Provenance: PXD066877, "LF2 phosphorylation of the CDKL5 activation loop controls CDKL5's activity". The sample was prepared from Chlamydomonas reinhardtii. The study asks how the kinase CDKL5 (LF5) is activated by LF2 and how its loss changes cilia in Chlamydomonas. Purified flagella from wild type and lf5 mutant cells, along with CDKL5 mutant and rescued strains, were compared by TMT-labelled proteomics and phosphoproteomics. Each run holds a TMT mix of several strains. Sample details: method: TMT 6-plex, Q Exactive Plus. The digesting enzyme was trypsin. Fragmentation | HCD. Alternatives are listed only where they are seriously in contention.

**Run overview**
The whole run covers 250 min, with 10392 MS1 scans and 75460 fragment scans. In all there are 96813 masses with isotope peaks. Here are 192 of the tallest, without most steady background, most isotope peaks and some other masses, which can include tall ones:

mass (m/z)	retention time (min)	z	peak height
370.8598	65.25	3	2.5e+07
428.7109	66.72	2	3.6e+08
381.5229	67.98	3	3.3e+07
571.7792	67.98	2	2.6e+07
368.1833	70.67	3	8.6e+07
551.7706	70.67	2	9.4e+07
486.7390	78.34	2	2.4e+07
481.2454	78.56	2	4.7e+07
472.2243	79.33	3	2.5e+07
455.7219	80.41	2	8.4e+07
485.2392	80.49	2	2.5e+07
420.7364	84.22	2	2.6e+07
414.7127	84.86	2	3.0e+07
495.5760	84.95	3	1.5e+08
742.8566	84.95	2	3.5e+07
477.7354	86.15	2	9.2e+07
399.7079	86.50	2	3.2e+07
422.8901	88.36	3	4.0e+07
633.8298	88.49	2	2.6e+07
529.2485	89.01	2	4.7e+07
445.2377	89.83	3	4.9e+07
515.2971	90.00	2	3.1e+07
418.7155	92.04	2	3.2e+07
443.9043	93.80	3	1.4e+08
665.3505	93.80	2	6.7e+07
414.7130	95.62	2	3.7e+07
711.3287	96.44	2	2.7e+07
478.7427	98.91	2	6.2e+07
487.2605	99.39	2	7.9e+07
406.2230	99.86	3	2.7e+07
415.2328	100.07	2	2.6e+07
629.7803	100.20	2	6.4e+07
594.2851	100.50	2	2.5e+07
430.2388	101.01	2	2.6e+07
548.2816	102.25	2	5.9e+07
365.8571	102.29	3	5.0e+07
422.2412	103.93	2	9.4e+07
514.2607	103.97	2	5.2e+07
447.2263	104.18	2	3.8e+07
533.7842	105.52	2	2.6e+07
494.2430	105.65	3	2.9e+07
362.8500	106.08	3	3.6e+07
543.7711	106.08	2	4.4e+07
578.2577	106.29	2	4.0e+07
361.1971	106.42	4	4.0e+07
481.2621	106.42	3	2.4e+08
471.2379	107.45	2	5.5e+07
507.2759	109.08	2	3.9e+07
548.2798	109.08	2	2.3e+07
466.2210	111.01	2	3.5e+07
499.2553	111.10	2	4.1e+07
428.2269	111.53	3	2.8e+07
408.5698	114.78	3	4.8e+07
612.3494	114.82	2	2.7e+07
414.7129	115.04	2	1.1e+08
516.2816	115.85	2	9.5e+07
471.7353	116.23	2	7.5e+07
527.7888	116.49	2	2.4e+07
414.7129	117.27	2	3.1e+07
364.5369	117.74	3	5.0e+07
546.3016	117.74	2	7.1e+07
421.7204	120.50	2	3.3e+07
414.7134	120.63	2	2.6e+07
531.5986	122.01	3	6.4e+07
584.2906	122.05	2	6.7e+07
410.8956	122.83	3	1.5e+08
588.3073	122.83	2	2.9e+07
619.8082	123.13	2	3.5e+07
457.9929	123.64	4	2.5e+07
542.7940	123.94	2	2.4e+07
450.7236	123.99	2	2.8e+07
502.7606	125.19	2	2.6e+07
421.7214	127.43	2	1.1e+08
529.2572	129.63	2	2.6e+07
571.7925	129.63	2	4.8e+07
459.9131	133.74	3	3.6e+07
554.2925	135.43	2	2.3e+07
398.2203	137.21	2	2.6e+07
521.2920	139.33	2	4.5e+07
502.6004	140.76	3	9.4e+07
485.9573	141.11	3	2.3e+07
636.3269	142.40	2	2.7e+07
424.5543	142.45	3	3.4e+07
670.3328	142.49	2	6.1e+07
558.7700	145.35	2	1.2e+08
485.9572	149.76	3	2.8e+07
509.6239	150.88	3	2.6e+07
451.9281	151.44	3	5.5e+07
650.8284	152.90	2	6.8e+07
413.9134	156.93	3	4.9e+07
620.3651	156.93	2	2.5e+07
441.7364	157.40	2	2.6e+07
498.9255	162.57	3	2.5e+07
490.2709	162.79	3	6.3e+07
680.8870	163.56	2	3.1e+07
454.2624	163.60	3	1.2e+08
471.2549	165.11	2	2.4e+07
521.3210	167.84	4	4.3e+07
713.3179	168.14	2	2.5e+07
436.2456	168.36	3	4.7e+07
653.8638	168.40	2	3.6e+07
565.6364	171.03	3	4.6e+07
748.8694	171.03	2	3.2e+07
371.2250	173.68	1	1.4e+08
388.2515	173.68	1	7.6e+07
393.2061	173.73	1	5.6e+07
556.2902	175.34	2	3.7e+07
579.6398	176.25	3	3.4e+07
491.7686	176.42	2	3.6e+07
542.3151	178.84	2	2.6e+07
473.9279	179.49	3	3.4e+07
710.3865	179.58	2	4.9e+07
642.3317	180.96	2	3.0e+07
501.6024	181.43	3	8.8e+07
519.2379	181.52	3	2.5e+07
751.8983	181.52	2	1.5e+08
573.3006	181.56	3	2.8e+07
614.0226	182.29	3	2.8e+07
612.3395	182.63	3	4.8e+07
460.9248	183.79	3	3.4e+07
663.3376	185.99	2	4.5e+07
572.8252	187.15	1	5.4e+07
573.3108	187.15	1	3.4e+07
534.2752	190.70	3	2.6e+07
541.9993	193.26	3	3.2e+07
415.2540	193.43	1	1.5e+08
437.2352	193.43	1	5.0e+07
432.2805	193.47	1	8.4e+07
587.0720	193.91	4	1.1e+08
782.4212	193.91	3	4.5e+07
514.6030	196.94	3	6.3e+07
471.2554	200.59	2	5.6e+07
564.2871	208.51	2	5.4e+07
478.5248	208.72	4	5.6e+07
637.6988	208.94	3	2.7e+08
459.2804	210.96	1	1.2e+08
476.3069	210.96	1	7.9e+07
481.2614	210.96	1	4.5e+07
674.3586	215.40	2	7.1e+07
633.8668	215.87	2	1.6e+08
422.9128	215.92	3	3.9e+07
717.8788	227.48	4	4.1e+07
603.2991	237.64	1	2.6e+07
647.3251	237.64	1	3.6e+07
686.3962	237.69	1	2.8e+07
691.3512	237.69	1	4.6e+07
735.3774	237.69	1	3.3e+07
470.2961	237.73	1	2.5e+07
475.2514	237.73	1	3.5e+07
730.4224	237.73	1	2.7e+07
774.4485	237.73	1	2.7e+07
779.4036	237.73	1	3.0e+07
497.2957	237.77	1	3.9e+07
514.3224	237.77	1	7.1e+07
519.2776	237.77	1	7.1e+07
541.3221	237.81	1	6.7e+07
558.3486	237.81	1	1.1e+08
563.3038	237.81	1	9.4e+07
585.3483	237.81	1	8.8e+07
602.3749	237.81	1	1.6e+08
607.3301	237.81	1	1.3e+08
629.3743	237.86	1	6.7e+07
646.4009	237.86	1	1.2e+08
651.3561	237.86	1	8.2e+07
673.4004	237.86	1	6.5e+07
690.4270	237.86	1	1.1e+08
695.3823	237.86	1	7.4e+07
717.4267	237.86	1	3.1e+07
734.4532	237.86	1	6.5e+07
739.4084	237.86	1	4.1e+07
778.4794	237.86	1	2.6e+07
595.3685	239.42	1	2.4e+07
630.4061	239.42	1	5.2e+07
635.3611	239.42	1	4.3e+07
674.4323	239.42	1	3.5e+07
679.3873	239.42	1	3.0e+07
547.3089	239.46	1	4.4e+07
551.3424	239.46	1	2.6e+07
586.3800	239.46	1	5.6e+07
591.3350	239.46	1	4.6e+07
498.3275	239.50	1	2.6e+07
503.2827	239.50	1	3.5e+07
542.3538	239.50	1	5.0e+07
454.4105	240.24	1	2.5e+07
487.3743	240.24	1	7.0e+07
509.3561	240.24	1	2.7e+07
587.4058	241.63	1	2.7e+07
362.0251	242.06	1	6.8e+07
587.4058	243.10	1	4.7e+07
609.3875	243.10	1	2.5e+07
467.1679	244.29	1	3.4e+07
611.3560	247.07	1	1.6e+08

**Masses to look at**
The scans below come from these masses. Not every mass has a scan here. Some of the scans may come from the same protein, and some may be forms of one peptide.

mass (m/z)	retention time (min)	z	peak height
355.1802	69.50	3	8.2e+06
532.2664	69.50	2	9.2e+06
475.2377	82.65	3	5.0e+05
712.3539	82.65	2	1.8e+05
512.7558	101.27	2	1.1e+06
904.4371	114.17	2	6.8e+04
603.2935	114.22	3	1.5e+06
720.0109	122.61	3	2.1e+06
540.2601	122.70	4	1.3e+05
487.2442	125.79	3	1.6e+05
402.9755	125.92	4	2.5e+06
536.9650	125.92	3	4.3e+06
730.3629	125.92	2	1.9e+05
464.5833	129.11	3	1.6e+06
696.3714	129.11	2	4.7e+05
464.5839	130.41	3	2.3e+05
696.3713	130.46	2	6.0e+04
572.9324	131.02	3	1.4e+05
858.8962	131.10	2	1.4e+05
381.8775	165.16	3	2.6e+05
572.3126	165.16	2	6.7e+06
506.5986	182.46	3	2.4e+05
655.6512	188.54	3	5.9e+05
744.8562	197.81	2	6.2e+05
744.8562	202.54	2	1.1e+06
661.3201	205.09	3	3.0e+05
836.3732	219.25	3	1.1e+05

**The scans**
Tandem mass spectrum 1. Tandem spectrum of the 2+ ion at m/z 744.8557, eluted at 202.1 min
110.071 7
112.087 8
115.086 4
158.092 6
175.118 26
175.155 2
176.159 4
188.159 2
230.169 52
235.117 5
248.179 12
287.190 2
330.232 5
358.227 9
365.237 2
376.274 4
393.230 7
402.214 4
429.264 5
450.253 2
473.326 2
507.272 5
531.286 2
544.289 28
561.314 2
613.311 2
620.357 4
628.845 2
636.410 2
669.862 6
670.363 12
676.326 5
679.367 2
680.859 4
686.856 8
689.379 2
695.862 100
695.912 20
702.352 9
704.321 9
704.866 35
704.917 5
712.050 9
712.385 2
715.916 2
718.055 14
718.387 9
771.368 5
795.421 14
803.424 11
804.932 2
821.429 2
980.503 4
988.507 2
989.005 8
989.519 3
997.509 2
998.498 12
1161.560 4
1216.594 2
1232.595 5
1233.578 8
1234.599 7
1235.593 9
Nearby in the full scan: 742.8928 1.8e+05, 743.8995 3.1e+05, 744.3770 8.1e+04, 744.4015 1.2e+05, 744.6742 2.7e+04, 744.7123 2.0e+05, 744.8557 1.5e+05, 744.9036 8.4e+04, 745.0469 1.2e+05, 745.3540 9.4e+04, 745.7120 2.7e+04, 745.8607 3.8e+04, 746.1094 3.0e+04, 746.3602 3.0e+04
Fragment matches: 175.118 y1+ +R, 702.352 y8+, 393.230 b1+ +(tmt)-Y, 450.253 b2+ +G, 507.272 b3+ +G, 620.357 b4+ +L, 158.092 y1-NH3+, 771.368 y9-H3PO4+, 998.498 y12-H3PO4+, 689.379 b5-H3PO4+, 803.424 b7-H3PO4+, 1216.594 b12-H3PO4+, 365.237 a1+, 695.862 parent-H3PO4++, 112.087 immonium R-NH3, 230.169 whole tag
Candidate peptides:
  (tmt)-YGGLS(ph)GGPSSAAR - 95%

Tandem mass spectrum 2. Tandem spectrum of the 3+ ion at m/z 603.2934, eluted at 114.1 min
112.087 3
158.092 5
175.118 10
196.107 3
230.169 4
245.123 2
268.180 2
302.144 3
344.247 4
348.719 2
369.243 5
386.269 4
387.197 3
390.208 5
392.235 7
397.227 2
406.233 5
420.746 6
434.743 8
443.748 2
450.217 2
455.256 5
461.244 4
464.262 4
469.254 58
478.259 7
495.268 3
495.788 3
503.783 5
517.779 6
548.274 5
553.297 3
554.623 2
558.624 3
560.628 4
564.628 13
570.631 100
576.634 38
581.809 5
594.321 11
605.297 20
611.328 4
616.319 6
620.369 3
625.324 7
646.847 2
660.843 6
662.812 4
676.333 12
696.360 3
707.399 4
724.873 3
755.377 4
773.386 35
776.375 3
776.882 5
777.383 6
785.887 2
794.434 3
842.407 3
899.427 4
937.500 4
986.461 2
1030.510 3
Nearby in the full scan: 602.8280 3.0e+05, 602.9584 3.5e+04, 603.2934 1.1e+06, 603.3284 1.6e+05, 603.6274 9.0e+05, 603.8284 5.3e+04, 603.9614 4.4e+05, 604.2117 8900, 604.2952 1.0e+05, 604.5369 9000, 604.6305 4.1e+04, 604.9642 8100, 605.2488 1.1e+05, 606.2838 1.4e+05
Fragment matches: 175.118 y1+ +R, 390.208 y4+ +AGS, 461.244 y5+ +A, 548.274 y6+ +S, 605.297 y7+ +G, 676.333 y8+ +A, 773.386 y9+ +P, 387.197 y9++, 386.269 b1+ +(tmt)-R, 406.233 b6++, 434.743 b7++ +G, 158.092 y1-NH3+, 245.123 y2-NH3+, 302.144 y3-NH3+, 755.377 y9-H2O+, 842.407 y10-H3PO4+, 899.427 y11-H3PO4+, 450.217 y11-H3PO4++, 986.461 y12-H3PO4+, 662.812 y16-H3PO4++, 620.369 b4-NH3+, 707.399 b5-NH3+, 794.434 b6-NH3+, 397.227 b6-H2O++, 937.500 b8-H3PO4+, 469.254 b8-H3PO4++, 517.779 b9-H3PO4++, 553.297 b10-H3PO4++, 581.809 b11-H3PO4++, 625.324 b12-H3PO4++, 660.843 b13-H3PO4++, 696.360 b14-H3PO4++, 724.873 b15-H3PO4++, 570.631 parent-H3PO4+++, 112.087 immonium R-NH3, 230.169 whole tag
Candidate peptides:
  (tmt)-RPPGSSGS(ph)PAGSAAGSR - 99%

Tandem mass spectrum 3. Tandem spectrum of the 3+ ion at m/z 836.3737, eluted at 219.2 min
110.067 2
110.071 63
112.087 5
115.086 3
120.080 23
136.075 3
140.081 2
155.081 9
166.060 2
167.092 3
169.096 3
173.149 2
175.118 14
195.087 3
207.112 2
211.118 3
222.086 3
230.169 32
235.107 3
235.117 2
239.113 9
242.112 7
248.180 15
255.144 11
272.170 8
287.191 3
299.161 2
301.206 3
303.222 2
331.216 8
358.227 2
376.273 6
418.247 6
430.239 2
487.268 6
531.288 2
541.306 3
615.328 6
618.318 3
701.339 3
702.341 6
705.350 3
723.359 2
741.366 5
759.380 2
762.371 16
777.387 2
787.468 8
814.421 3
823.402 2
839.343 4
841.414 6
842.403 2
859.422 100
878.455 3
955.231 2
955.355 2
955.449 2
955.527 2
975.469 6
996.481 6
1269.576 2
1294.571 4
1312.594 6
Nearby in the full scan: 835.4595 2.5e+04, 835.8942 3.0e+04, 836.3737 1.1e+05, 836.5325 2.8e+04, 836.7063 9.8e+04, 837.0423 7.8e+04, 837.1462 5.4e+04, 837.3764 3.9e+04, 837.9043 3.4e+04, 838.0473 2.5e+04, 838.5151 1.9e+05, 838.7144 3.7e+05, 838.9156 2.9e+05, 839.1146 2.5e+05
Fragment matches: 175.118 y1+ +R, 272.170 y2+ +P, 430.239 y4+ +SA, 531.288 y5+ +T, 618.318 y6+ +S, 705.350 y7+ +S, 762.371 y8+ +G, 859.422 y9+ +P, 996.481 y10+ +H, 1269.576 y13+ +GDT, 331.216 b1+ +(tmt)-T, 418.247 b2+ +S, 255.144 y2-NH3+, 207.112 y4-NH3++, 841.414 y9-H2O+, 842.403 y9-NH3+, 487.268 b3-H3PO4+, 615.328 b4-H3PO4+, 759.380 b6-H3PO4+, 839.343 b6-H2O+, 1312.594 b11-H3PO4+, 303.222 a1+, 155.081 internal PG, 169.096 internal AP, 211.118 internal TH-CO, 235.107 internal SF, 235.117 internal HP, 239.113 internal TH, 242.112 internal PGS, 110.071 immonium H, 112.087 immonium R-NH3, 120.080 immonium F, 230.169 whole tag
Candidate peptides:
  (tmt)-TSS(ph)QGSFSFGDTHPGSSTSAPR - 60%
  (tmt)-TSSQGSFS(ph)FGDTHPGSSTSAPR - 30%
  (tmt)-TSSQGS(ph)FSFGDTHPGSSTSAPR - 5%

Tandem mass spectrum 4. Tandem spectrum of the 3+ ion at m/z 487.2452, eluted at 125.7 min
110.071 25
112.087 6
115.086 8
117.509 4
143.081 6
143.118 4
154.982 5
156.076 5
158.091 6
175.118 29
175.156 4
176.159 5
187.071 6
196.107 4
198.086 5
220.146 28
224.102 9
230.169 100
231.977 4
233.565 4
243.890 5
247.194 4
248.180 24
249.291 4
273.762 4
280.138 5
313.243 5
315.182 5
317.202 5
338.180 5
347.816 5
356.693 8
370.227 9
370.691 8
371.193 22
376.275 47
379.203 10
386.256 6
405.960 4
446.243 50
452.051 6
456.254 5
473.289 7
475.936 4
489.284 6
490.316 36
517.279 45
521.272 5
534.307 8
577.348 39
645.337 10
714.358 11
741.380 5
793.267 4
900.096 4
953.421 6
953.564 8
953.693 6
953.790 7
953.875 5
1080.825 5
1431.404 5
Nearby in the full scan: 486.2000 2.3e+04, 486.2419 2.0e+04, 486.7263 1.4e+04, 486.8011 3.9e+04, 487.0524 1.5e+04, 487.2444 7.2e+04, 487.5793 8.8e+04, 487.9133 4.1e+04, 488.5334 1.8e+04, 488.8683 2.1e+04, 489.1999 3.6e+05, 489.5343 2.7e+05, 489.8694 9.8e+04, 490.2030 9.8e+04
Fragment matches: 376.275 y1+ +K(tmt), 490.316 y2+ +N, 577.348 y3+ +S, 317.202 b1+ +(tmt)-S, 446.243 b2+ +E, 517.279 b3+ +A, 645.337 b4+ +Q, 473.289 y2-NH3+, 714.358 b5-H3PO4+, 489.284 a3+, 230.169 whole tag
Candidate peptides:
  (tmt)-SEAQS(ph)ASNK(tmt) - 98%

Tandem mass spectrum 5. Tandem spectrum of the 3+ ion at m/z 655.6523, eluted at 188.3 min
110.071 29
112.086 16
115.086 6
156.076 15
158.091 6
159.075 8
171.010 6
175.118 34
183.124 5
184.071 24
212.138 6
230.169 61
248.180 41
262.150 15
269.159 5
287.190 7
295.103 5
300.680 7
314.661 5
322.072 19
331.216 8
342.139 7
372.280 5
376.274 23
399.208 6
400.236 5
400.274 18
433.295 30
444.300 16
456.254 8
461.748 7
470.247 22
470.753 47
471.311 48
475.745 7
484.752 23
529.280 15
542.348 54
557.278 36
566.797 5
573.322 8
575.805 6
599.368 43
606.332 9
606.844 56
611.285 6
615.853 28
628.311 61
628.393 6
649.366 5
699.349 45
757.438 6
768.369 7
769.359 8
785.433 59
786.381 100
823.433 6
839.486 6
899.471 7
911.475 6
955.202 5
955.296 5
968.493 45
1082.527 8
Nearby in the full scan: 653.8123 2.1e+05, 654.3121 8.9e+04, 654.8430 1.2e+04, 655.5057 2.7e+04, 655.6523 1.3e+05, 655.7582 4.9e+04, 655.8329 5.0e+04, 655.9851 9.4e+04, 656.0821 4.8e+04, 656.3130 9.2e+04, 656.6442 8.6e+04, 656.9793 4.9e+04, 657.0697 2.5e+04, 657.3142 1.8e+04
Fragment matches: 175.118 y1+ +R, 262.150 y2+ +S, 399.208 y3+ +H, 470.247 y4+ +A, 557.278 y5+ +S, 628.311 y6+ +A, 314.661 y6++, 699.349 y7+ +A, 786.381 y8+ +S, 899.471 y9+ +L, 287.190 b1+ +(tmt)-G, 400.274 b2+ +L, 471.311 b3+ +A, 542.348 b4+ +A, 599.368 b5+ +G, 785.433 b7+ +GE, 158.091 y1-NH3+, 611.285 y6-NH3+, 768.369 y8-H2O+, 769.359 y8-NH3+, 1082.527 y12-H3PO4+, 911.475 b9-H3PO4+, 968.493 b10-H3PO4+, 372.280 a2+, 757.438 a7+, 159.075 internal SA, 110.071 immonium H, 112.086 immonium R-NH3, 230.169 whole tag
Candidate peptides:
  (tmt)-GLAAGGEGS(ph)GLSAASAHSR - 99%

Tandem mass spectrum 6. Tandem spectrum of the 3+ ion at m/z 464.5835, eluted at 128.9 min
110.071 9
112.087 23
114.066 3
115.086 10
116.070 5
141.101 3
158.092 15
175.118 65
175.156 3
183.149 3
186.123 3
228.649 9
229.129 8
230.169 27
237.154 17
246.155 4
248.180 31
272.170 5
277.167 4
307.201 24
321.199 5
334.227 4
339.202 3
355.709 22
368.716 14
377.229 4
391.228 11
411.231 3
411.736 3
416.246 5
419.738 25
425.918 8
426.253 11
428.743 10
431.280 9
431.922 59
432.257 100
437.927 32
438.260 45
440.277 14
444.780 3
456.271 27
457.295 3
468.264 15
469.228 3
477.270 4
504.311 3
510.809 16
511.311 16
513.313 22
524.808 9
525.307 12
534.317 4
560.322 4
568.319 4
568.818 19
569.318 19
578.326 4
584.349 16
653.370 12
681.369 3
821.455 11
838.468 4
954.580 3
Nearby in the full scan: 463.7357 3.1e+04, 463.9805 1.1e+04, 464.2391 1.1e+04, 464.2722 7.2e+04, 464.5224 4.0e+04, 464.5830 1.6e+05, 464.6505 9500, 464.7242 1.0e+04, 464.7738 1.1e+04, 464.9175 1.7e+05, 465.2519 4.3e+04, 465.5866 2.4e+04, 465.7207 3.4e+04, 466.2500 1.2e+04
Fragment matches: 175.118 y1+ +R, 246.155 y2+ +A, 228.649 y4++ +PI, 513.313 y5+ +G, 584.349 y6+ +A, 237.154 b2++ +(tmt)-SR, 321.199 b4++ +PA, 158.092 y1-NH3+, 229.129 y2-NH3+, 653.370 y7-H3PO4+, 821.455 y9-H3PO4+, 411.231 y9-H3PO4++, 456.271 b2-NH3+, 277.167 b3-NH3++, 355.709 b5-H3PO4++, 391.228 b6-H3PO4++, 838.468 b7-H3PO4+, 419.738 b7-H3PO4++, 468.264 b8-H3PO4++, 524.808 b9-H3PO4++, 560.322 b10-H3PO4++, 431.922 parent-H3PO4+++, 339.202 internal AGPI, 112.087 immonium R-NH3, 230.169 whole tag, 525.307 b9-H3PO4++ isotope
Candidate peptides:
  (tmt)-SRPAS(ph)AGPIAR - 99%

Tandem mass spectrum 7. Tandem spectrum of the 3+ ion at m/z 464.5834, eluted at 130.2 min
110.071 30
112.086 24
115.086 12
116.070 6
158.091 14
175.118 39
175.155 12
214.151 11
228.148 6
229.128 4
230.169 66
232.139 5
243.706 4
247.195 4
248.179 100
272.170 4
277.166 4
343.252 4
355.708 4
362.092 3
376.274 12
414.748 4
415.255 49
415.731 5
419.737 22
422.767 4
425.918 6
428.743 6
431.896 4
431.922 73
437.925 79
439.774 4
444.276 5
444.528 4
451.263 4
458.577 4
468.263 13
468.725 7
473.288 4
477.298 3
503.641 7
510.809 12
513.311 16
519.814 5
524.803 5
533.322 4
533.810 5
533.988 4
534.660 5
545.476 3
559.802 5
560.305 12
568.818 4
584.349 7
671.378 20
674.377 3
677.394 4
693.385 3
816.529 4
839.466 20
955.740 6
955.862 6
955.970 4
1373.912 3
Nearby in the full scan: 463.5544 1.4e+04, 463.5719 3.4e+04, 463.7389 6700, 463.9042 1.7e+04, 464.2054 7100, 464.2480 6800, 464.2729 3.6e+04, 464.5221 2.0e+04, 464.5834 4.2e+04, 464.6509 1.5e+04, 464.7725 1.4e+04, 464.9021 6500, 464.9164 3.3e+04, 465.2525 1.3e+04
Same precursor as scan 6. A modification may sit on another residue here, which would move the fragments between the two sites. Shared peaks include that scan's y1+, y5+ and y6+.
Fragment matches: 175.118 y1+ +R, 513.311 y5+, 584.349 y6+ +A, 671.378 y7+ +S, 839.466 y9+ +PA, 468.725 b7++, 158.091 y1-NH3+, 229.128 y2-NH3+, 228.148 b2-H3PO4++, 355.708 b5-H3PO4++, 419.737 b7-H3PO4++, 468.263 b8-H3PO4++, 524.803 b9-H3PO4++, 431.922 parent-H3PO4+++, 458.577 parent-H2O+++, 112.086 immonium R-NH3, 230.169 whole tag
Candidate peptides:
  (tmt)-S(ph)RPASAGPIAR - 99%

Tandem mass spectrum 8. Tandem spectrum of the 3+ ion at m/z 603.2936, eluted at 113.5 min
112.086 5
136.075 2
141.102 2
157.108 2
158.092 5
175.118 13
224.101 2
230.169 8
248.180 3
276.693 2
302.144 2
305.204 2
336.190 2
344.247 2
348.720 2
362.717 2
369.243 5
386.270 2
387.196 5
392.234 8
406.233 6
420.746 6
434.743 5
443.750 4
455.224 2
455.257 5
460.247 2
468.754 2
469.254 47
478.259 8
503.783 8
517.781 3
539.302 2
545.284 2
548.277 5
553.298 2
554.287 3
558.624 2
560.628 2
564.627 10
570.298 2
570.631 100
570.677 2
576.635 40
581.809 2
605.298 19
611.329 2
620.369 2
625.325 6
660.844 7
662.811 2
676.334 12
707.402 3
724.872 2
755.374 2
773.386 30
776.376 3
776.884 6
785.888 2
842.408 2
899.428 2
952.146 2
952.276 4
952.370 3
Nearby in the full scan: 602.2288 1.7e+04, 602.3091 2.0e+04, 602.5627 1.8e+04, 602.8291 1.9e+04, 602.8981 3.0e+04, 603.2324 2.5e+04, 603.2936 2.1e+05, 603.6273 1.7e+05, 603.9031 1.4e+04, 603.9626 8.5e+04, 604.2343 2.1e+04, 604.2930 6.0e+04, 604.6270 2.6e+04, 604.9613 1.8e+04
Same precursor as scan 2. The peaks in common include scan 2's b6++, b7++, y1+, y6+, y7+, y8+, y9+ and y9++.
Fragment matches: 175.118 y1+ +R, 548.277 y6+, 605.298 y7+ +G, 676.334 y8+ +A, 773.386 y9+ +P, 387.196 y9++, 386.270 b1+ +(tmt)-R, 362.717 b5++, 406.233 b6++ +S, 434.743 b7++ +G, 157.108 y1-H2O+, 158.092 y1-NH3+, 302.144 y3-NH3+, 755.374 y9-H2O+, 842.408 y10-H3PO4+, 899.428 y11-H3PO4+, 662.811 y16-H3PO4++, 620.369 b4-NH3+, 707.402 b5-NH3+, 469.254 b8-H3PO4++, 517.781 b9-H3PO4++, 553.298 b10-H3PO4++, 581.809 b11-H3PO4++, 625.325 b12-H3PO4++, 660.844 b13-H3PO4++, 724.872 b15-H3PO4++, 570.631 parent-H3PO4+++, 455.224 internal PAGSAA, 112.086 immonium R-NH3, 230.169 whole tag
Candidate peptides:
  (tmt)-RPPGSSGS(ph)PAGSAAGSR - 99%

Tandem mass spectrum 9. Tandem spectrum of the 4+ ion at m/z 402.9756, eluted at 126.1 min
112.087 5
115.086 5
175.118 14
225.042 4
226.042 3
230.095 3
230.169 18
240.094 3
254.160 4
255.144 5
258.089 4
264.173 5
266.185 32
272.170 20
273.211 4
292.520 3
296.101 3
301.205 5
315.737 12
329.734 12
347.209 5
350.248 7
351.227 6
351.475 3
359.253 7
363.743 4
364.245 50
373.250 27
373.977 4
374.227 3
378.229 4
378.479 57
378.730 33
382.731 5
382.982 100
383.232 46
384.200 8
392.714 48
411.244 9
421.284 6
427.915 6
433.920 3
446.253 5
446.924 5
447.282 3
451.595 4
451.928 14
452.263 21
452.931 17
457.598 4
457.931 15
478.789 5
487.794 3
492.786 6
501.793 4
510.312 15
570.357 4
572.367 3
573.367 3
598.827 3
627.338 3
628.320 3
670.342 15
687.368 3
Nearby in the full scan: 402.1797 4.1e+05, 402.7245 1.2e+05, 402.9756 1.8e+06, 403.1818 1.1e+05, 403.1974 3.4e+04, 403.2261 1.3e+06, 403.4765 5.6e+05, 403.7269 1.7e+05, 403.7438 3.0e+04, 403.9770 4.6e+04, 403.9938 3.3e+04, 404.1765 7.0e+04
Fragment matches: 175.118 y1+ +R, 272.170 y2+ +P, 264.173 y4++ +VR, 687.368 y5+ +C(cam), 392.714 y6++ +P, 301.205 b1+ +(tmt)-A, 329.734 b2++ +K(tmt), 254.160 y2-H2O+, 255.144 y2-NH3+, 411.244 y3-NH3+, 510.312 y4-NH3+, 670.342 y5-NH3+, 384.200 y6-NH3++, 364.245 b3-H3PO4++, 492.786 b5-H3PO4++, 273.211 a1+, 378.479 parent-H3PO4++++, 112.087 immonium R-NH3, 230.169 whole tag, 378.730 parent-H3PO4++++ isotope
Candidate peptides:
  (tmt)-AK(tmt)S(ph)PC(cam)VRPR - 99%

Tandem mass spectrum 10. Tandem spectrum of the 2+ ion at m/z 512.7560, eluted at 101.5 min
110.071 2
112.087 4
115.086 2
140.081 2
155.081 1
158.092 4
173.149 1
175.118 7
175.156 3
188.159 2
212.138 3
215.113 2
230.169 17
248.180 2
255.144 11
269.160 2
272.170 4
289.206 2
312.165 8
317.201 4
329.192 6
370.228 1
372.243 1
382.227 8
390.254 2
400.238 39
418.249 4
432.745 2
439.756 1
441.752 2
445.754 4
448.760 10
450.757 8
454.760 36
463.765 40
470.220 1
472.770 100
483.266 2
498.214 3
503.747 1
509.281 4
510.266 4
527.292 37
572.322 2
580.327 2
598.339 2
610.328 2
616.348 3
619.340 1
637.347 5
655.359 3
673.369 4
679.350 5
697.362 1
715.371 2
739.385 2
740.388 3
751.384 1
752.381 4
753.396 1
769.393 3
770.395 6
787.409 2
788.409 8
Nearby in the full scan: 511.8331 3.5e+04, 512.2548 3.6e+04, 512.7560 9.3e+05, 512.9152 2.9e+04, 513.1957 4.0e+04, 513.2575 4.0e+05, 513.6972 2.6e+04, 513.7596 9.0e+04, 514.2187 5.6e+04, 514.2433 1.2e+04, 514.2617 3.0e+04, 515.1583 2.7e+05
Fragment matches: 175.118 y1+ +R, 272.170 y2+ +P, 329.192 y3+ +G, 527.292 y5+ +PT, 317.201 b1+ +(tmt)-S, 498.214 b2+ +T(ph), 158.092 y1-NH3+, 255.144 y2-NH3+, 312.165 y3-NH3+, 509.281 y5-H2O+, 510.266 y5-NH3+, 610.328 y6-H3PO4+, 400.238 b2-H3PO4+, 598.339 b4-H3PO4+, 655.359 b5-H3PO4+, 289.206 a1+, 470.220 a2+, 463.765 parent-H3PO4++, 503.747 parent-H2O++, 112.087 immonium R-NH3, 230.169 whole tag
Candidate peptides:
  (tmt)-ST(ph)PTGPR - 98%

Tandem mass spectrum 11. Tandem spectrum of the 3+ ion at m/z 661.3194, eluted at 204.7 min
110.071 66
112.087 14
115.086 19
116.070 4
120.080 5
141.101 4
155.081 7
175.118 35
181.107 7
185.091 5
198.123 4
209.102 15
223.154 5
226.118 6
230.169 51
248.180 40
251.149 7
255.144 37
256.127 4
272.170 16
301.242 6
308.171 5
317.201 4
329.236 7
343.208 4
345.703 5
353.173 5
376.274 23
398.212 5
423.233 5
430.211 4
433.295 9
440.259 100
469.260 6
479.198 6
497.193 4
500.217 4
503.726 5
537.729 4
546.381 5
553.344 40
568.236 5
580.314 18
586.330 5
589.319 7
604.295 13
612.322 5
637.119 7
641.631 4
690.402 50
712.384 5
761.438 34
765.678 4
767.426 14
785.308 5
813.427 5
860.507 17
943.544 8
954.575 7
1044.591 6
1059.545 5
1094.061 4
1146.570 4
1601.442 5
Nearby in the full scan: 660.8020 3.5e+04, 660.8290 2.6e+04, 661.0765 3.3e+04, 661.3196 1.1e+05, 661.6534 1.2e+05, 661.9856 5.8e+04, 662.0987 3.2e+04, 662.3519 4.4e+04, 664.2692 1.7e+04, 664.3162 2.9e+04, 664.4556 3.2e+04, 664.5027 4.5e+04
Fragment matches: 175.118 y1+ +R, 272.170 y2+ +P, 343.208 y3+ +A, 440.259 y4+ +P, 553.344 y5+ +L, 690.402 y6+ +H, 345.703 y6++, 761.438 y7+ +A, 860.507 y8+ +V, 317.201 b1+ +(tmt)-S, 255.144 y2-NH3+, 423.233 y4-NH3+, 943.544 y9-CH4SO+, 1044.591 y10-CH4SO+, 604.295 b4-H3PO4+, 785.308 b5-H2O+, 181.107 internal AH-CO, 209.102 internal AH, 223.154 internal HL-CO, 251.149 internal HL, 308.171 internal VAH, 110.071 immonium H, 112.087 immonium R-NH3, 230.169 whole tag
Candidate peptides:
  (tmt)-SM(ox)S(ph)ATATM(ox)VAHLPAPR - 90%

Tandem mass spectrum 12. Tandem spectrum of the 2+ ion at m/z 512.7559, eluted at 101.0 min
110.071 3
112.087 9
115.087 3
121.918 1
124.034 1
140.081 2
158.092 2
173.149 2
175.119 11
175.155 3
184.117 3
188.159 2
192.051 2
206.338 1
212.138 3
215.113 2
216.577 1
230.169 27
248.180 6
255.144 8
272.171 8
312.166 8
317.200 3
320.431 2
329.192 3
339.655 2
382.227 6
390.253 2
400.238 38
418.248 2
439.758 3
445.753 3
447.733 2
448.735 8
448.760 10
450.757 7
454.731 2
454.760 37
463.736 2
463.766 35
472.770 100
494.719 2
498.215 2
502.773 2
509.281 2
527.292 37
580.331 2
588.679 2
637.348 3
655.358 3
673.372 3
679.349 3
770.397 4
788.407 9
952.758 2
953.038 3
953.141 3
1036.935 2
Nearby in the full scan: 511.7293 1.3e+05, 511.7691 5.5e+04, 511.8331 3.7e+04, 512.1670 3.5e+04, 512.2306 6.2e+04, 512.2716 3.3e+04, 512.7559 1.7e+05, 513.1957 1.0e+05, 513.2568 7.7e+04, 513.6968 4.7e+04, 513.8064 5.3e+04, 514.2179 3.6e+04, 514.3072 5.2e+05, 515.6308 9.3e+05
The same precursor as scan 10. The peaks in common include that scan's b1+, b2+, y1+, y2+, y3+ and y5+.
Fragment matches: 175.119 y1+ +R, 272.171 y2+ +P, 329.192 y3+ +G, 527.292 y5+ +PT, 317.200 b1+ +(tmt)-S, 498.215 b2+ +T(ph), 158.092 y1-NH3+, 255.144 y2-NH3+, 312.166 y3-NH3+, 509.281 y5-H2O+, 400.238 b2-H3PO4+, 655.358 b5-H3PO4+, 463.766 parent-H3PO4++, 112.087 immonium R-NH3, 230.169 whole tag
Candidate peptides:
  (tmt)-ST(ph)PTGPR - 98%

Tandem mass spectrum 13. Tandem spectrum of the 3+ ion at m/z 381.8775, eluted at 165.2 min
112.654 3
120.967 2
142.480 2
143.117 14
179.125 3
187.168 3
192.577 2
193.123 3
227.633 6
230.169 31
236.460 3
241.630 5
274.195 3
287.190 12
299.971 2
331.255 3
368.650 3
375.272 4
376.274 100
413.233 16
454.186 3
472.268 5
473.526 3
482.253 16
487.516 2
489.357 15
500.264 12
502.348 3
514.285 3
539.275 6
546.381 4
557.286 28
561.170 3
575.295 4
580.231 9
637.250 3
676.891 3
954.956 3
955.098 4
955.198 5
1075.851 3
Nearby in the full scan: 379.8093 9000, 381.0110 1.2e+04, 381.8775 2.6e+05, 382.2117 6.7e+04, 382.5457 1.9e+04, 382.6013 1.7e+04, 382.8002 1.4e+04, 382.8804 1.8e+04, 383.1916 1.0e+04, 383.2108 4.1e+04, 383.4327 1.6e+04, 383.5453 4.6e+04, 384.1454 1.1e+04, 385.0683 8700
Fragment matches: 376.274 y1+ +K(tmt), 489.357 y2+ +L, 546.381 y3+ +G, 287.190 b1+ +(tmt)-G, 454.186 b2+ +S(ph), 413.233 b3-H3PO4+, 500.264 b4-H3PO4+, 580.231 b4-H2O+, 557.286 b5-H3PO4+, 637.250 b5-H2O+, 230.169 whole tag
Candidate peptides:
  (tmt)-GS(ph)GSGLK(tmt) - 99%

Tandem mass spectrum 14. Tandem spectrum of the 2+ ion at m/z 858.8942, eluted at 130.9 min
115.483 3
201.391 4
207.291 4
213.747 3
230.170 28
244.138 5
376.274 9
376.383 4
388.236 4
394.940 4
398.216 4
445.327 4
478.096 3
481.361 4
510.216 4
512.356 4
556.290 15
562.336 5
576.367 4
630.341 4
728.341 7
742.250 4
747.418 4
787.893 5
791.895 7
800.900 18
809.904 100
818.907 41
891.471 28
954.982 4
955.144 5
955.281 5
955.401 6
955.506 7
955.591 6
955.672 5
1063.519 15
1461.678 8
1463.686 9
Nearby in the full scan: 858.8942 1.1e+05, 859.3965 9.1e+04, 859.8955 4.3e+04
Fragment matches: 376.274 y1+ +K(tmt), 562.336 y3+ +GE, 747.418 y5+ +GQ, 891.471 y7+ +GS, 1063.519 y9+ +GD, 556.290 b4-H3PO4+, 728.341 b6-H3PO4+, 388.236 a2+, 809.904 parent-H3PO4++, 230.170 whole tag
Candidate peptides:
  (tmt)-GEGT(ph)GDGSGQGEK(tmt) - 90%

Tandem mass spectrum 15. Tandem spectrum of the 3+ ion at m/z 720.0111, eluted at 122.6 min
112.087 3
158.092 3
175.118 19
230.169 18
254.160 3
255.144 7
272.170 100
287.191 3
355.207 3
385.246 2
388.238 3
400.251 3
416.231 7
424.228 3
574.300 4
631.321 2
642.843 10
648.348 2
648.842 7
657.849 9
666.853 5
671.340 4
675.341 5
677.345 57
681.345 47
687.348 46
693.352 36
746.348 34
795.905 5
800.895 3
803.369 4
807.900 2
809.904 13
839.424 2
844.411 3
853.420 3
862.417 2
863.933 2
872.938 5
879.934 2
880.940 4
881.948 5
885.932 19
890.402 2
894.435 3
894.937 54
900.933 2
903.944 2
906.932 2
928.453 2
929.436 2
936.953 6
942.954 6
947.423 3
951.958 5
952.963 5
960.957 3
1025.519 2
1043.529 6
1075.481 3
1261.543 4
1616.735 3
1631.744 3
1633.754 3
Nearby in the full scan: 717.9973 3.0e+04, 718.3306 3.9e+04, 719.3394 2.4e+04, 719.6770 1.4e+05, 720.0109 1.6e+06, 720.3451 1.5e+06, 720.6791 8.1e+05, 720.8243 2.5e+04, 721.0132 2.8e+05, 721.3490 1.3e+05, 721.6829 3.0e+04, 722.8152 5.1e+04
Fragment matches: 175.118 y1+ +R, 272.170 y2+ +P, 287.191 b1+ +(tmt)-G, 416.231 b2+ +E, 574.300 b4+ +GT, 631.321 b5+ +G, 746.348 b6+ +D, 803.369 b7+ +G, 890.402 b8+ +S, 947.423 b9+ +G, 1075.481 b10+ +Q, 1261.543 b12+ +GE, 809.904 b13++ +K(tmt), 853.420 b14++ +S, 158.092 y1-NH3+, 254.160 y2-H2O+, 255.144 y2-NH3+, 355.207 y3-H3PO4+, 400.251 y5-H3PO4++, 657.849 y11-H3PO4++, 800.895 b13-H2O++, 844.411 b14-H2O++, 894.937 b15-H3PO4++, 388.238 a2+, 687.348 parent-H3PO4+++, 112.087 immonium R-NH3, 230.169 whole tag
Candidate peptides:
  (tmt)-GEGTGDGSGQGEK(tmt)ST(ph)PR - 98%

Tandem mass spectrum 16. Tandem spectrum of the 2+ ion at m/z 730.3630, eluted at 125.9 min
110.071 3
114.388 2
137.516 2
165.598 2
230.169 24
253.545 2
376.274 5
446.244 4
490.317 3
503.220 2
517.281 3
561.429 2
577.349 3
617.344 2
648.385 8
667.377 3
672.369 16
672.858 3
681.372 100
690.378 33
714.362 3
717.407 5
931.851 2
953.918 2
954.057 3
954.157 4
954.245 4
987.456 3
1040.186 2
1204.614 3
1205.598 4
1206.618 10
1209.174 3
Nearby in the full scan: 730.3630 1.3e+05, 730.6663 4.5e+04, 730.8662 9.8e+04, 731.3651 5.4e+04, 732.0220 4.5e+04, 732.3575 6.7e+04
Same neutral mass as scan 4, in a different charge state and at about the same time. Recurring here: that scan's b2+, b3+, y1+, y2+ and y3+.
Fragment matches: 376.274 y1+ +K(tmt), 490.317 y2+ +N, 577.349 y3+ +S, 648.385 y4+ +A, 446.244 b2+ +(tmt)-SE, 517.281 b3+ +A, 717.407 y5-H3PO4+, 714.362 b5-H3PO4+, 681.372 parent-H3PO4++, 230.169 whole tag
Candidate peptides:
  (tmt)-SEAQS(ph)ASNK(tmt) - 99%

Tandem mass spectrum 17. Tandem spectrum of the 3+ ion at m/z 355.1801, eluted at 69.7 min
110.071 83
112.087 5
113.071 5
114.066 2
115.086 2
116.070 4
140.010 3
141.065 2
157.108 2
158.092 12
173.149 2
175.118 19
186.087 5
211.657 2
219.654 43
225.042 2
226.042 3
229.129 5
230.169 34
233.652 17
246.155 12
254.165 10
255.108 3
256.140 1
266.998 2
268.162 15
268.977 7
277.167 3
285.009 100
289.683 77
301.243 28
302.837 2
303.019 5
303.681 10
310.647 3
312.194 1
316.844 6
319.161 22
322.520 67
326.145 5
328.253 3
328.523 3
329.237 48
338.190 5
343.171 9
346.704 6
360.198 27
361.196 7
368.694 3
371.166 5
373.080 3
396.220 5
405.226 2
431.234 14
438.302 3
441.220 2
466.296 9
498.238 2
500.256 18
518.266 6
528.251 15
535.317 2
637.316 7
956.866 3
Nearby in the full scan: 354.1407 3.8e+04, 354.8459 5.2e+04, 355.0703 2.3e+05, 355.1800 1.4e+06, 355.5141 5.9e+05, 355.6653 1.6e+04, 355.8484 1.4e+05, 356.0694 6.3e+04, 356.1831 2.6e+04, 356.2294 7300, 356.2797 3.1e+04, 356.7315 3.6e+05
Fragment matches: 175.118 y1+ +R, 246.155 y2+ +A, 360.198 y3+ +N, 431.234 y4+ +A, 329.237 b1+ +(tmt)-V, 466.296 b2+ +H, 233.652 b2++, 157.108 y1-H2O+, 158.092 y1-NH3+, 229.129 y2-NH3+, 343.171 y3-NH3+, 500.256 y5-H3PO4+, 637.316 y6-H3PO4+, 319.161 y6-H3PO4++, 535.317 b3-H3PO4+, 268.162 b3-H3PO4++, 303.681 b4-H3PO4++, 396.220 b6-H3PO4++, 301.243 a1+, 438.302 a2+, 322.520 parent-H3PO4+++, 186.087 internal AN, 110.071 immonium H, 112.087 immonium R-NH3, 230.169 whole tag
Candidate peptides:
  (tmt)-VHS(ph)ANAR - 99%

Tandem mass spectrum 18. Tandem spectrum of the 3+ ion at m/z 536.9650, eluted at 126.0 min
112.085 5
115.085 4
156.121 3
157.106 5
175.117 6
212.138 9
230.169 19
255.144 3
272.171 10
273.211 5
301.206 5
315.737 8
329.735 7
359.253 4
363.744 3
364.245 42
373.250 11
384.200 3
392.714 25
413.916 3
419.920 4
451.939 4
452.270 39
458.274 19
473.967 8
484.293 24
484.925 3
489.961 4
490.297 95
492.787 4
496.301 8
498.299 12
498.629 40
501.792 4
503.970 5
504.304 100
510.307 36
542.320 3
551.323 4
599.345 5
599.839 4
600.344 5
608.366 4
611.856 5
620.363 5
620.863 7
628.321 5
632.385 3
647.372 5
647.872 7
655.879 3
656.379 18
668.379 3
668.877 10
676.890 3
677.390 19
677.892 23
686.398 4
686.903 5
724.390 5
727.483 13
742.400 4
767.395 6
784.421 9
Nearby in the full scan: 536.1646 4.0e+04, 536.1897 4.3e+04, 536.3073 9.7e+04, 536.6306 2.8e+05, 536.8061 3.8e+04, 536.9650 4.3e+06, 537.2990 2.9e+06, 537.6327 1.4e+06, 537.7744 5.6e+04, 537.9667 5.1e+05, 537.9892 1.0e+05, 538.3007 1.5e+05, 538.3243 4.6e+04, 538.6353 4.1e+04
The same neutral mass as scan 9, at another charge and at about the same time. The peaks in common include scan 9's b1+, b2++, y1+, y2+ and y6++.
Fragment matches: 175.117 y1+ +R, 272.171 y2+ +P, 784.421 y6+, 392.714 y6++, 301.206 b1+ +(tmt)-A, 329.735 b2++ +K(tmt), 157.106 y1-H2O+, 255.144 y2-NH3+, 510.307 y4-NH3+, 767.395 y6-NH3+, 384.200 y6-NH3++, 727.483 b3-H3PO4+, 364.245 b3-H3PO4++, 492.787 b5-H3PO4++, 542.320 b6-H3PO4++, 273.211 a1+, 504.304 parent-H3PO4+++, 112.085 immonium R-NH3, 230.169 whole tag
Candidate peptides:
  (tmt)-AK(tmt)S(ph)PC(cam)VRPR - 99%

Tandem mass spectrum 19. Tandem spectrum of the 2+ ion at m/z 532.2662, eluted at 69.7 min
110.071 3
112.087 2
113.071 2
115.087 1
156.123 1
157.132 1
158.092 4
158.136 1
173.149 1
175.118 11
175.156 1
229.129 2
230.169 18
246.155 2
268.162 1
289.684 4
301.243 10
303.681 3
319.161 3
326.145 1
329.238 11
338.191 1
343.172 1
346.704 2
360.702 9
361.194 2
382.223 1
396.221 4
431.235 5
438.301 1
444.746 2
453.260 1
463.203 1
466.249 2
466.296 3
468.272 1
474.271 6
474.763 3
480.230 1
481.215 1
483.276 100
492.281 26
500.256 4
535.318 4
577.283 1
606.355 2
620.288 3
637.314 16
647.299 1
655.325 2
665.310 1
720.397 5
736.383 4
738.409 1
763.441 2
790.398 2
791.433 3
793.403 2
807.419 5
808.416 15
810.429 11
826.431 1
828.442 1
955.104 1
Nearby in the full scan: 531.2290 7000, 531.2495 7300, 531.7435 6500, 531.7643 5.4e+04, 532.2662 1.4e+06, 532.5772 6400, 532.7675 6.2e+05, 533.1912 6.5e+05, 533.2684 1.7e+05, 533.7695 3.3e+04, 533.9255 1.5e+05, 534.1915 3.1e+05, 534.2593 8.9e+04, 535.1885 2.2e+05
The same neutral mass as scan 17, in a different charge state and at about the same time. The peaks in common include scan 17's b1+, b2+, y1+, y2+ and y4+.
Fragment matches: 175.118 y1+ +R, 246.155 y2+ +A, 431.235 y4+ +AN, 329.238 b1+ +(tmt)-V, 466.296 b2+ +H, 158.092 y1-NH3+, 229.129 y2-NH3+, 343.172 y3-NH3+, 500.256 y5-H3PO4+, 637.314 y6-H3PO4+, 319.161 y6-H3PO4++, 535.318 b3-H3PO4+, 606.355 b4-H3PO4+, 303.681 b4-H3PO4++, 720.397 b5-H3PO4+, 360.702 b5-H3PO4++, 791.433 b6-H3PO4+, 396.221 b6-H3PO4++, 301.243 a1+, 438.301 a2+, 483.276 parent-H3PO4++, 110.071 immonium H, 112.087 immonium R-NH3, 230.169 whole tag
Candidate peptides:
  (tmt)-VHS(ph)ANAR - 99%

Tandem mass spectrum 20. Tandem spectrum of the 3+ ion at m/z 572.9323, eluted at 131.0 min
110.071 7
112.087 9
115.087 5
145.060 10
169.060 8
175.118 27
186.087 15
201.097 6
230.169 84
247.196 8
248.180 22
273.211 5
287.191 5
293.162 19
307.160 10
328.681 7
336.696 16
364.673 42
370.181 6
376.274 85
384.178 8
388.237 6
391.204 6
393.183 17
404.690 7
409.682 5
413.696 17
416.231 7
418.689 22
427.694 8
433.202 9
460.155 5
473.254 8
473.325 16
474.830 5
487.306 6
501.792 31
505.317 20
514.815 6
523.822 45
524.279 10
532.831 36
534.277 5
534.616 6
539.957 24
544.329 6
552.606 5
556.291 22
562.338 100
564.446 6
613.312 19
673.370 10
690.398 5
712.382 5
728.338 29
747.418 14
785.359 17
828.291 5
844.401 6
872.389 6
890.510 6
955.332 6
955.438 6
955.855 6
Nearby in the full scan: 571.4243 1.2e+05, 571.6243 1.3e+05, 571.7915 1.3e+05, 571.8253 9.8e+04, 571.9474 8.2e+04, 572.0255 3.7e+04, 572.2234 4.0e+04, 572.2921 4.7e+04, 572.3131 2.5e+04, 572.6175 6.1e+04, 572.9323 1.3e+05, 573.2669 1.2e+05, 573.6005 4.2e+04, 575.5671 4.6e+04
The same neutral mass as scan 14, at another charge and at about the same time. Shared peaks include scan 14's y1+, y3+ and y5+.
Fragment matches: 376.274 y1+ +K(tmt), 505.317 y2+ +E, 562.338 y3+ +G, 690.398 y4+ +Q, 747.418 y5+ +G, 287.191 b1+ +(tmt)-G, 416.231 b2+ +E, 473.254 b3+ +G, 487.306 y2-H2O+, 544.329 y3-H2O+, 673.370 y4-NH3+, 336.696 y4-H2O++, 556.291 b4-H3PO4+, 613.312 b5-H3PO4+, 728.338 b6-H3PO4+, 785.359 b7-H3PO4+, 872.389 b8-H3PO4+, 388.237 a2+, 230.169 whole tag
Candidate peptides:
  (tmt)-GEGT(ph)GDGSGQGEK(tmt) - 99%

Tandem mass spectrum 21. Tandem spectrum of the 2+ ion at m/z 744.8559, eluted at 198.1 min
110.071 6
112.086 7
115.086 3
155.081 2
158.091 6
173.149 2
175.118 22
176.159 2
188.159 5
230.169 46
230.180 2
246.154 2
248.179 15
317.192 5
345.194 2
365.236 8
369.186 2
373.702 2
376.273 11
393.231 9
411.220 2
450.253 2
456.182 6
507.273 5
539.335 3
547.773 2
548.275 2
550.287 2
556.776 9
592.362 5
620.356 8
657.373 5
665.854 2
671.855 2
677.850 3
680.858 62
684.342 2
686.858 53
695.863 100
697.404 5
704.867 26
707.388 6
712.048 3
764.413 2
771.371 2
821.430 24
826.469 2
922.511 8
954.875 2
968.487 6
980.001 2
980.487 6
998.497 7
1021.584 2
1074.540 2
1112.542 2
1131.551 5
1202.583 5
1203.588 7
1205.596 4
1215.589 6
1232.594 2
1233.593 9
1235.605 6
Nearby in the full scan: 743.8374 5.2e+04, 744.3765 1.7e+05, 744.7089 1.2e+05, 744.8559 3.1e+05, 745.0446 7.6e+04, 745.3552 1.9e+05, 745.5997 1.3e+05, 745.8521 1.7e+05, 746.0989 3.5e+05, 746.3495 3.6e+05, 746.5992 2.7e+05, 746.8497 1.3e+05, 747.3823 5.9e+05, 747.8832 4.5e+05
The same precursor as scan 1, but 4 min earlier. A modification may sit on another residue here, which would move the fragments between the two sites. The peaks in common include scan 1's b1+, b2+, b3+, b4+ and y1+.
Fragment matches: 175.118 y1+ +R, 246.154 y2+ +A, 317.192 y3+ +A, 393.231 b1+ +(tmt)-Y, 450.253 b2+ +G, 507.273 b3+ +G, 620.356 b4+ +L, 707.388 b5+ +S, 764.413 b6+ +G, 821.430 b7+ +G, 158.091 y1-NH3+, 684.342 y8-H3PO4+, 771.371 y9-H3PO4+, 998.497 y12-H3PO4+, 1074.540 b10-H3PO4+, 365.236 a1+, 592.362 a4+, 695.863 parent-H3PO4++, 112.086 immonium R-NH3, 230.169 whole tag
Candidate peptides:
  (tmt)-YGGLSGGPSS(ph)AAR - 55%
  (tmt)-YGGLSGGPS(ph)SAAR - 40%

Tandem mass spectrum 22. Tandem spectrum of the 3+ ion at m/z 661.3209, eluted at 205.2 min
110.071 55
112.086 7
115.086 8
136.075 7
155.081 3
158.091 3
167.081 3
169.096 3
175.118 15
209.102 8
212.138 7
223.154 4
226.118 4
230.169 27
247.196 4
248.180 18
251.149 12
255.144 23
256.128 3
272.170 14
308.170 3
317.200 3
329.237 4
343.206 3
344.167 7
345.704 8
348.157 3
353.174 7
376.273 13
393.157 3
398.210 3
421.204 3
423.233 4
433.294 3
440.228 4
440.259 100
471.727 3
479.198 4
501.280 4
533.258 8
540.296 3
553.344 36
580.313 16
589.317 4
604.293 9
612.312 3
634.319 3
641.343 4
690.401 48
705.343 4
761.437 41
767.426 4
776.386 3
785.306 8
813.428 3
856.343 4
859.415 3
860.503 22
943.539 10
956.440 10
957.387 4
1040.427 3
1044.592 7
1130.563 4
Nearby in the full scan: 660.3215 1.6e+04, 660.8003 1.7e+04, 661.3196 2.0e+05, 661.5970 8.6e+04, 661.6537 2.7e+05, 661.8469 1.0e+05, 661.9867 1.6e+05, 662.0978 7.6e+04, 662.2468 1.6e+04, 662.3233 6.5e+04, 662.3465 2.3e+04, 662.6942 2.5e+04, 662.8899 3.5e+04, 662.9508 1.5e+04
The same precursor as scan 11. Shared peaks include that scan's y2+, y3+, y4+, y5+, y6+, y6++, y7+ and y8+.
Fragment matches: 175.118 y1+ +R, 272.170 y2+ +P, 343.206 y3+ +A, 440.259 y4+ +P, 553.344 y5+ +L, 690.401 y6+ +H, 345.704 y6++, 761.437 y7+ +A, 860.503 y8+ +V, 317.200 b1+ +(tmt)-S, 158.091 y1-NH3+, 255.144 y2-NH3+, 423.233 y4-NH3+, 943.539 y9-CH4SO+, 1044.592 y10-CH4SO+, 533.258 b3-H3PO4+, 604.293 b4-H3PO4+, 705.343 b5-H3PO4+, 785.306 b5-H2O+, 856.343 b6-H2O+, 957.387 b7-H2O+, 169.096 internal PA, 209.102 internal AH, 223.154 internal HL-CO, 251.149 internal HL, 308.170 internal VAH, 348.157 internal TM(ox)V, 110.071 immonium H, 112.086 immonium R-NH3, 230.169 whole tag
Candidate peptides:
  (tmt)-SM(ox)S(ph)ATATM(ox)VAHLPAPR - 95%

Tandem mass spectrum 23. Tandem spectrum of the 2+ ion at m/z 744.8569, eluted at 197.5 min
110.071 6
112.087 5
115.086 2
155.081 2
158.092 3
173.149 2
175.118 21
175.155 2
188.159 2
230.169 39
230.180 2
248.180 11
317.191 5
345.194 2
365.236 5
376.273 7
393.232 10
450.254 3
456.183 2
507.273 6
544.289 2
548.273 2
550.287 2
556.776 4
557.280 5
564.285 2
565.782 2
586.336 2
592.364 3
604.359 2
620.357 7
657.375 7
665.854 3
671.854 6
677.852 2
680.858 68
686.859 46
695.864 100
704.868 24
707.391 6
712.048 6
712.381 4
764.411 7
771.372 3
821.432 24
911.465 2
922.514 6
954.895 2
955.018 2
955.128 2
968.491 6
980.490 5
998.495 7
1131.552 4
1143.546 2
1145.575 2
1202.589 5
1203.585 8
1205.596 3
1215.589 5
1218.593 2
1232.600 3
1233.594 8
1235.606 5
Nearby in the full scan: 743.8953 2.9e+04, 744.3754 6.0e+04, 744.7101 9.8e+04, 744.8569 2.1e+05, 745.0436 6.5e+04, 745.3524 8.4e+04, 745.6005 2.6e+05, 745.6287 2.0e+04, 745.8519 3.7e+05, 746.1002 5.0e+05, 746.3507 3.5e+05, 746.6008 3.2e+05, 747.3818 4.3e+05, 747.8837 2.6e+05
Same precursor as scan 1, but 5 min earlier. A modification may sit on another residue here, which would move the fragments between the two sites. The peaks in common include scan 1's b1+, b2+, b3+, b4+ and y1+.
Fragment matches: 175.118 y1+ +R, 317.191 y3+ +AA, 393.232 b1+ +(tmt)-Y, 450.254 b2+ +G, 507.273 b3+ +G, 620.357 b4+ +L, 707.391 b5+ +S, 764.411 b6+ +G, 821.432 b7+ +G, 158.092 y1-NH3+, 771.372 y9-H3PO4+, 998.495 y12-H3PO4+, 1145.575 b11-H3PO4+, 365.236 a1+, 592.364 a4+, 695.864 parent-H3PO4++, 112.087 immonium R-NH3, 230.169 whole tag
Candidate peptides:
  (tmt)-YGGLSGGPSS(ph)AAR - 60%
  (tmt)-YGGLSGGPS(ph)SAAR - 35%

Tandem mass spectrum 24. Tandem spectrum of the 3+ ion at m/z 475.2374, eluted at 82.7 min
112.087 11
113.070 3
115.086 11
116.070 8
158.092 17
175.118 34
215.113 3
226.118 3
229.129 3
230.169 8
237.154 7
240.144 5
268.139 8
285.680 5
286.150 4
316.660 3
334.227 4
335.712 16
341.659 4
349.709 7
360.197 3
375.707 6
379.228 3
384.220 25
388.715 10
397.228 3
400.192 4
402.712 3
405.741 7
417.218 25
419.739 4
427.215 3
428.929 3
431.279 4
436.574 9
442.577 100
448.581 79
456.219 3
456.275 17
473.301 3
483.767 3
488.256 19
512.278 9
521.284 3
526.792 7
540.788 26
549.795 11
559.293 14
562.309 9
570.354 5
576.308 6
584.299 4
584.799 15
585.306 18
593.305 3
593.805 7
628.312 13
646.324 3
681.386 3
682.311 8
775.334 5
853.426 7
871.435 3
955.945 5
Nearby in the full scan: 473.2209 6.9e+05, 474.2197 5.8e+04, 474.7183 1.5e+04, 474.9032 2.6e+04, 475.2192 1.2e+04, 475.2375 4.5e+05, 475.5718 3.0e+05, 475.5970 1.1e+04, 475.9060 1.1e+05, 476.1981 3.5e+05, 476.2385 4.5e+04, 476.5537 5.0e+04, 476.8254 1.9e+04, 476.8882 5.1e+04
Fragment matches: 175.118 y1+ +R, 360.197 y4+ +GGA, 417.218 y5+ +G, 488.256 y6+ +A, 559.293 y7+ +A, 473.301 b2+ +(tmt)-SR, 237.154 b2++, 570.354 b3+ +P, 285.680 b3++, 349.709 b4++ +Q, 158.092 y1-NH3+, 229.129 y2-NH3+, 286.150 y3-NH3+, 400.192 y5-NH3+, 628.312 y8-H3PO4+, 853.426 y10-H3PO4+, 427.215 y10-H3PO4++, 456.275 b2-NH3+, 681.386 b4-NH3+, 384.220 b5-H3PO4++, 419.739 b6-H3PO4++, 483.767 b8-H3PO4++, 512.278 b9-H3PO4++, 540.788 b10-H3PO4++, 576.308 b11-H3PO4++, 442.577 parent-H3PO4+++, 226.118 internal PQ, 112.087 immonium R-NH3, 230.169 whole tag
Candidate peptides:
  (tmt)-SRPQS(ph)AAGGGAR - 99%

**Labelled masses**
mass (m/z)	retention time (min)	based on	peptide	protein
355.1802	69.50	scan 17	(tmt)-VHS(ph)ANAR	Uncharacterized protein (A0A2K3E7X6)
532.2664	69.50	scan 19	(tmt)-VHS(ph)ANAR	Uncharacterized protein (A0A2K3E7X6)
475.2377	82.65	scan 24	(tmt)-SRPQS(ph)AAGGGAR	Uncharacterized protein (A0A2K3E7X6)
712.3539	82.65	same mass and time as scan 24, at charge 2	(tmt)-SRPQS(ph)AAGGGAR	Uncharacterized protein (A0A2K3E7X6)
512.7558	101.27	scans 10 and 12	(tmt)-ST(ph)PTGPR	Uncharacterized protein (A0A2K3E7X6)
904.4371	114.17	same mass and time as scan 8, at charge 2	(tmt)-RPPGSSGS(ph)PAGSAAGSR	Uncharacterized protein (A0A2K3E7X6)
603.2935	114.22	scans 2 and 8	(tmt)-RPPGSSGS(ph)PAGSAAGSR	Uncharacterized protein (A0A2K3E7X6)
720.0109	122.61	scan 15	(tmt)-GEGTGDGSGQGEK(tmt)ST(ph)PR	Uncharacterized protein (A0A2K3E7X6)
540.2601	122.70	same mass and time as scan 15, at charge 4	(tmt)-GEGTGDGSGQGEK(tmt)ST(ph)PR	Uncharacterized protein (A0A2K3E7X6)
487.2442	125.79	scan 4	(tmt)-SEAQS(ph)ASNK(tmt)	Uncharacterized protein (A0A2K3E7X6)
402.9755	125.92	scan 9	(tmt)-AK(tmt)S(ph)PC(cam)VRPR	Uncharacterized protein (A0A2K3E7X6)
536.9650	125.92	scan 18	(tmt)-AK(tmt)S(ph)PC(cam)VRPR	Uncharacterized protein (A0A2K3E7X6)
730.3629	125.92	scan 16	(tmt)-SEAQS(ph)ASNK(tmt)	Uncharacterized protein (A0A2K3E7X6)
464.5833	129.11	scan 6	(tmt)-SRPAS(ph)AGPIAR	Uncharacterized protein (A0A2K3E7X6)
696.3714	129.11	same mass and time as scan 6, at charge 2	(tmt)-SRPAS(ph)AGPIAR	Uncharacterized protein (A0A2K3E7X6)
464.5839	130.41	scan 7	(tmt)-S(ph)RPASAGPIAR	Uncharacterized protein (A0A2K3E7X6)
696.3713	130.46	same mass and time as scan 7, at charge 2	(tmt)-S(ph)RPASAGPIAR	Uncharacterized protein (A0A2K3E7X6)
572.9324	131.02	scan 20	(tmt)-GEGT(ph)GDGSGQGEK(tmt)	Uncharacterized protein (A0A2K3E7X6)
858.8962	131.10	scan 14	(tmt)-GEGT(ph)GDGSGQGEK(tmt)	Uncharacterized protein (A0A2K3E7X6)
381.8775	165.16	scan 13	(tmt)-GS(ph)GSGLK(tmt)	Uncharacterized protein (A0A2K3E7X6)
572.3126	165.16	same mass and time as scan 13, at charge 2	(tmt)-GS(ph)GSGLK(tmt)	Uncharacterized protein (A0A2K3E7X6)
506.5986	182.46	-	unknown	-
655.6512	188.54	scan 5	(tmt)-GLAAGGEGS(ph)GLSAASAHSR	Uncharacterized protein (A0A2K3E7X6)
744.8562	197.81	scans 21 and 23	(tmt)-YGGLSGGPSS(ph)AAR (site uncertain)	Uncharacterized protein (A0A2K3E7X6)
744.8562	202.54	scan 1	(tmt)-YGGLS(ph)GGPSSAAR	Uncharacterized protein (A0A2K3E7X6)
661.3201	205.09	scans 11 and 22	(tmt)-SM(ox)S(ph)ATATM(ox)VAHLPAPR	Uncharacterized protein (A0A2K3E7X6)
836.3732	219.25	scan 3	(tmt)-TSS(ph)QGSFSFGDTHPGSSTSAPR (site uncertain)	Uncharacterized protein (A0A2K3E7X6)

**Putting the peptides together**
- Scans 1, 2, 3, 4, 5, 6, 7, 8, 9, 10, 11, 12, 13, 14, 15, 16, 17, 18, 19, 20, 21, 22, 23 and 24: 14 peptides of Uncharacterized protein (CHLRE_01g049300v5, A0A2K3E7X6). These scans cover residues 27-48, 54-69, 205-243, 398-404, 415-423, 452-468, 491-506, 703-714, 774-784 and 797-813 of its 834 residues.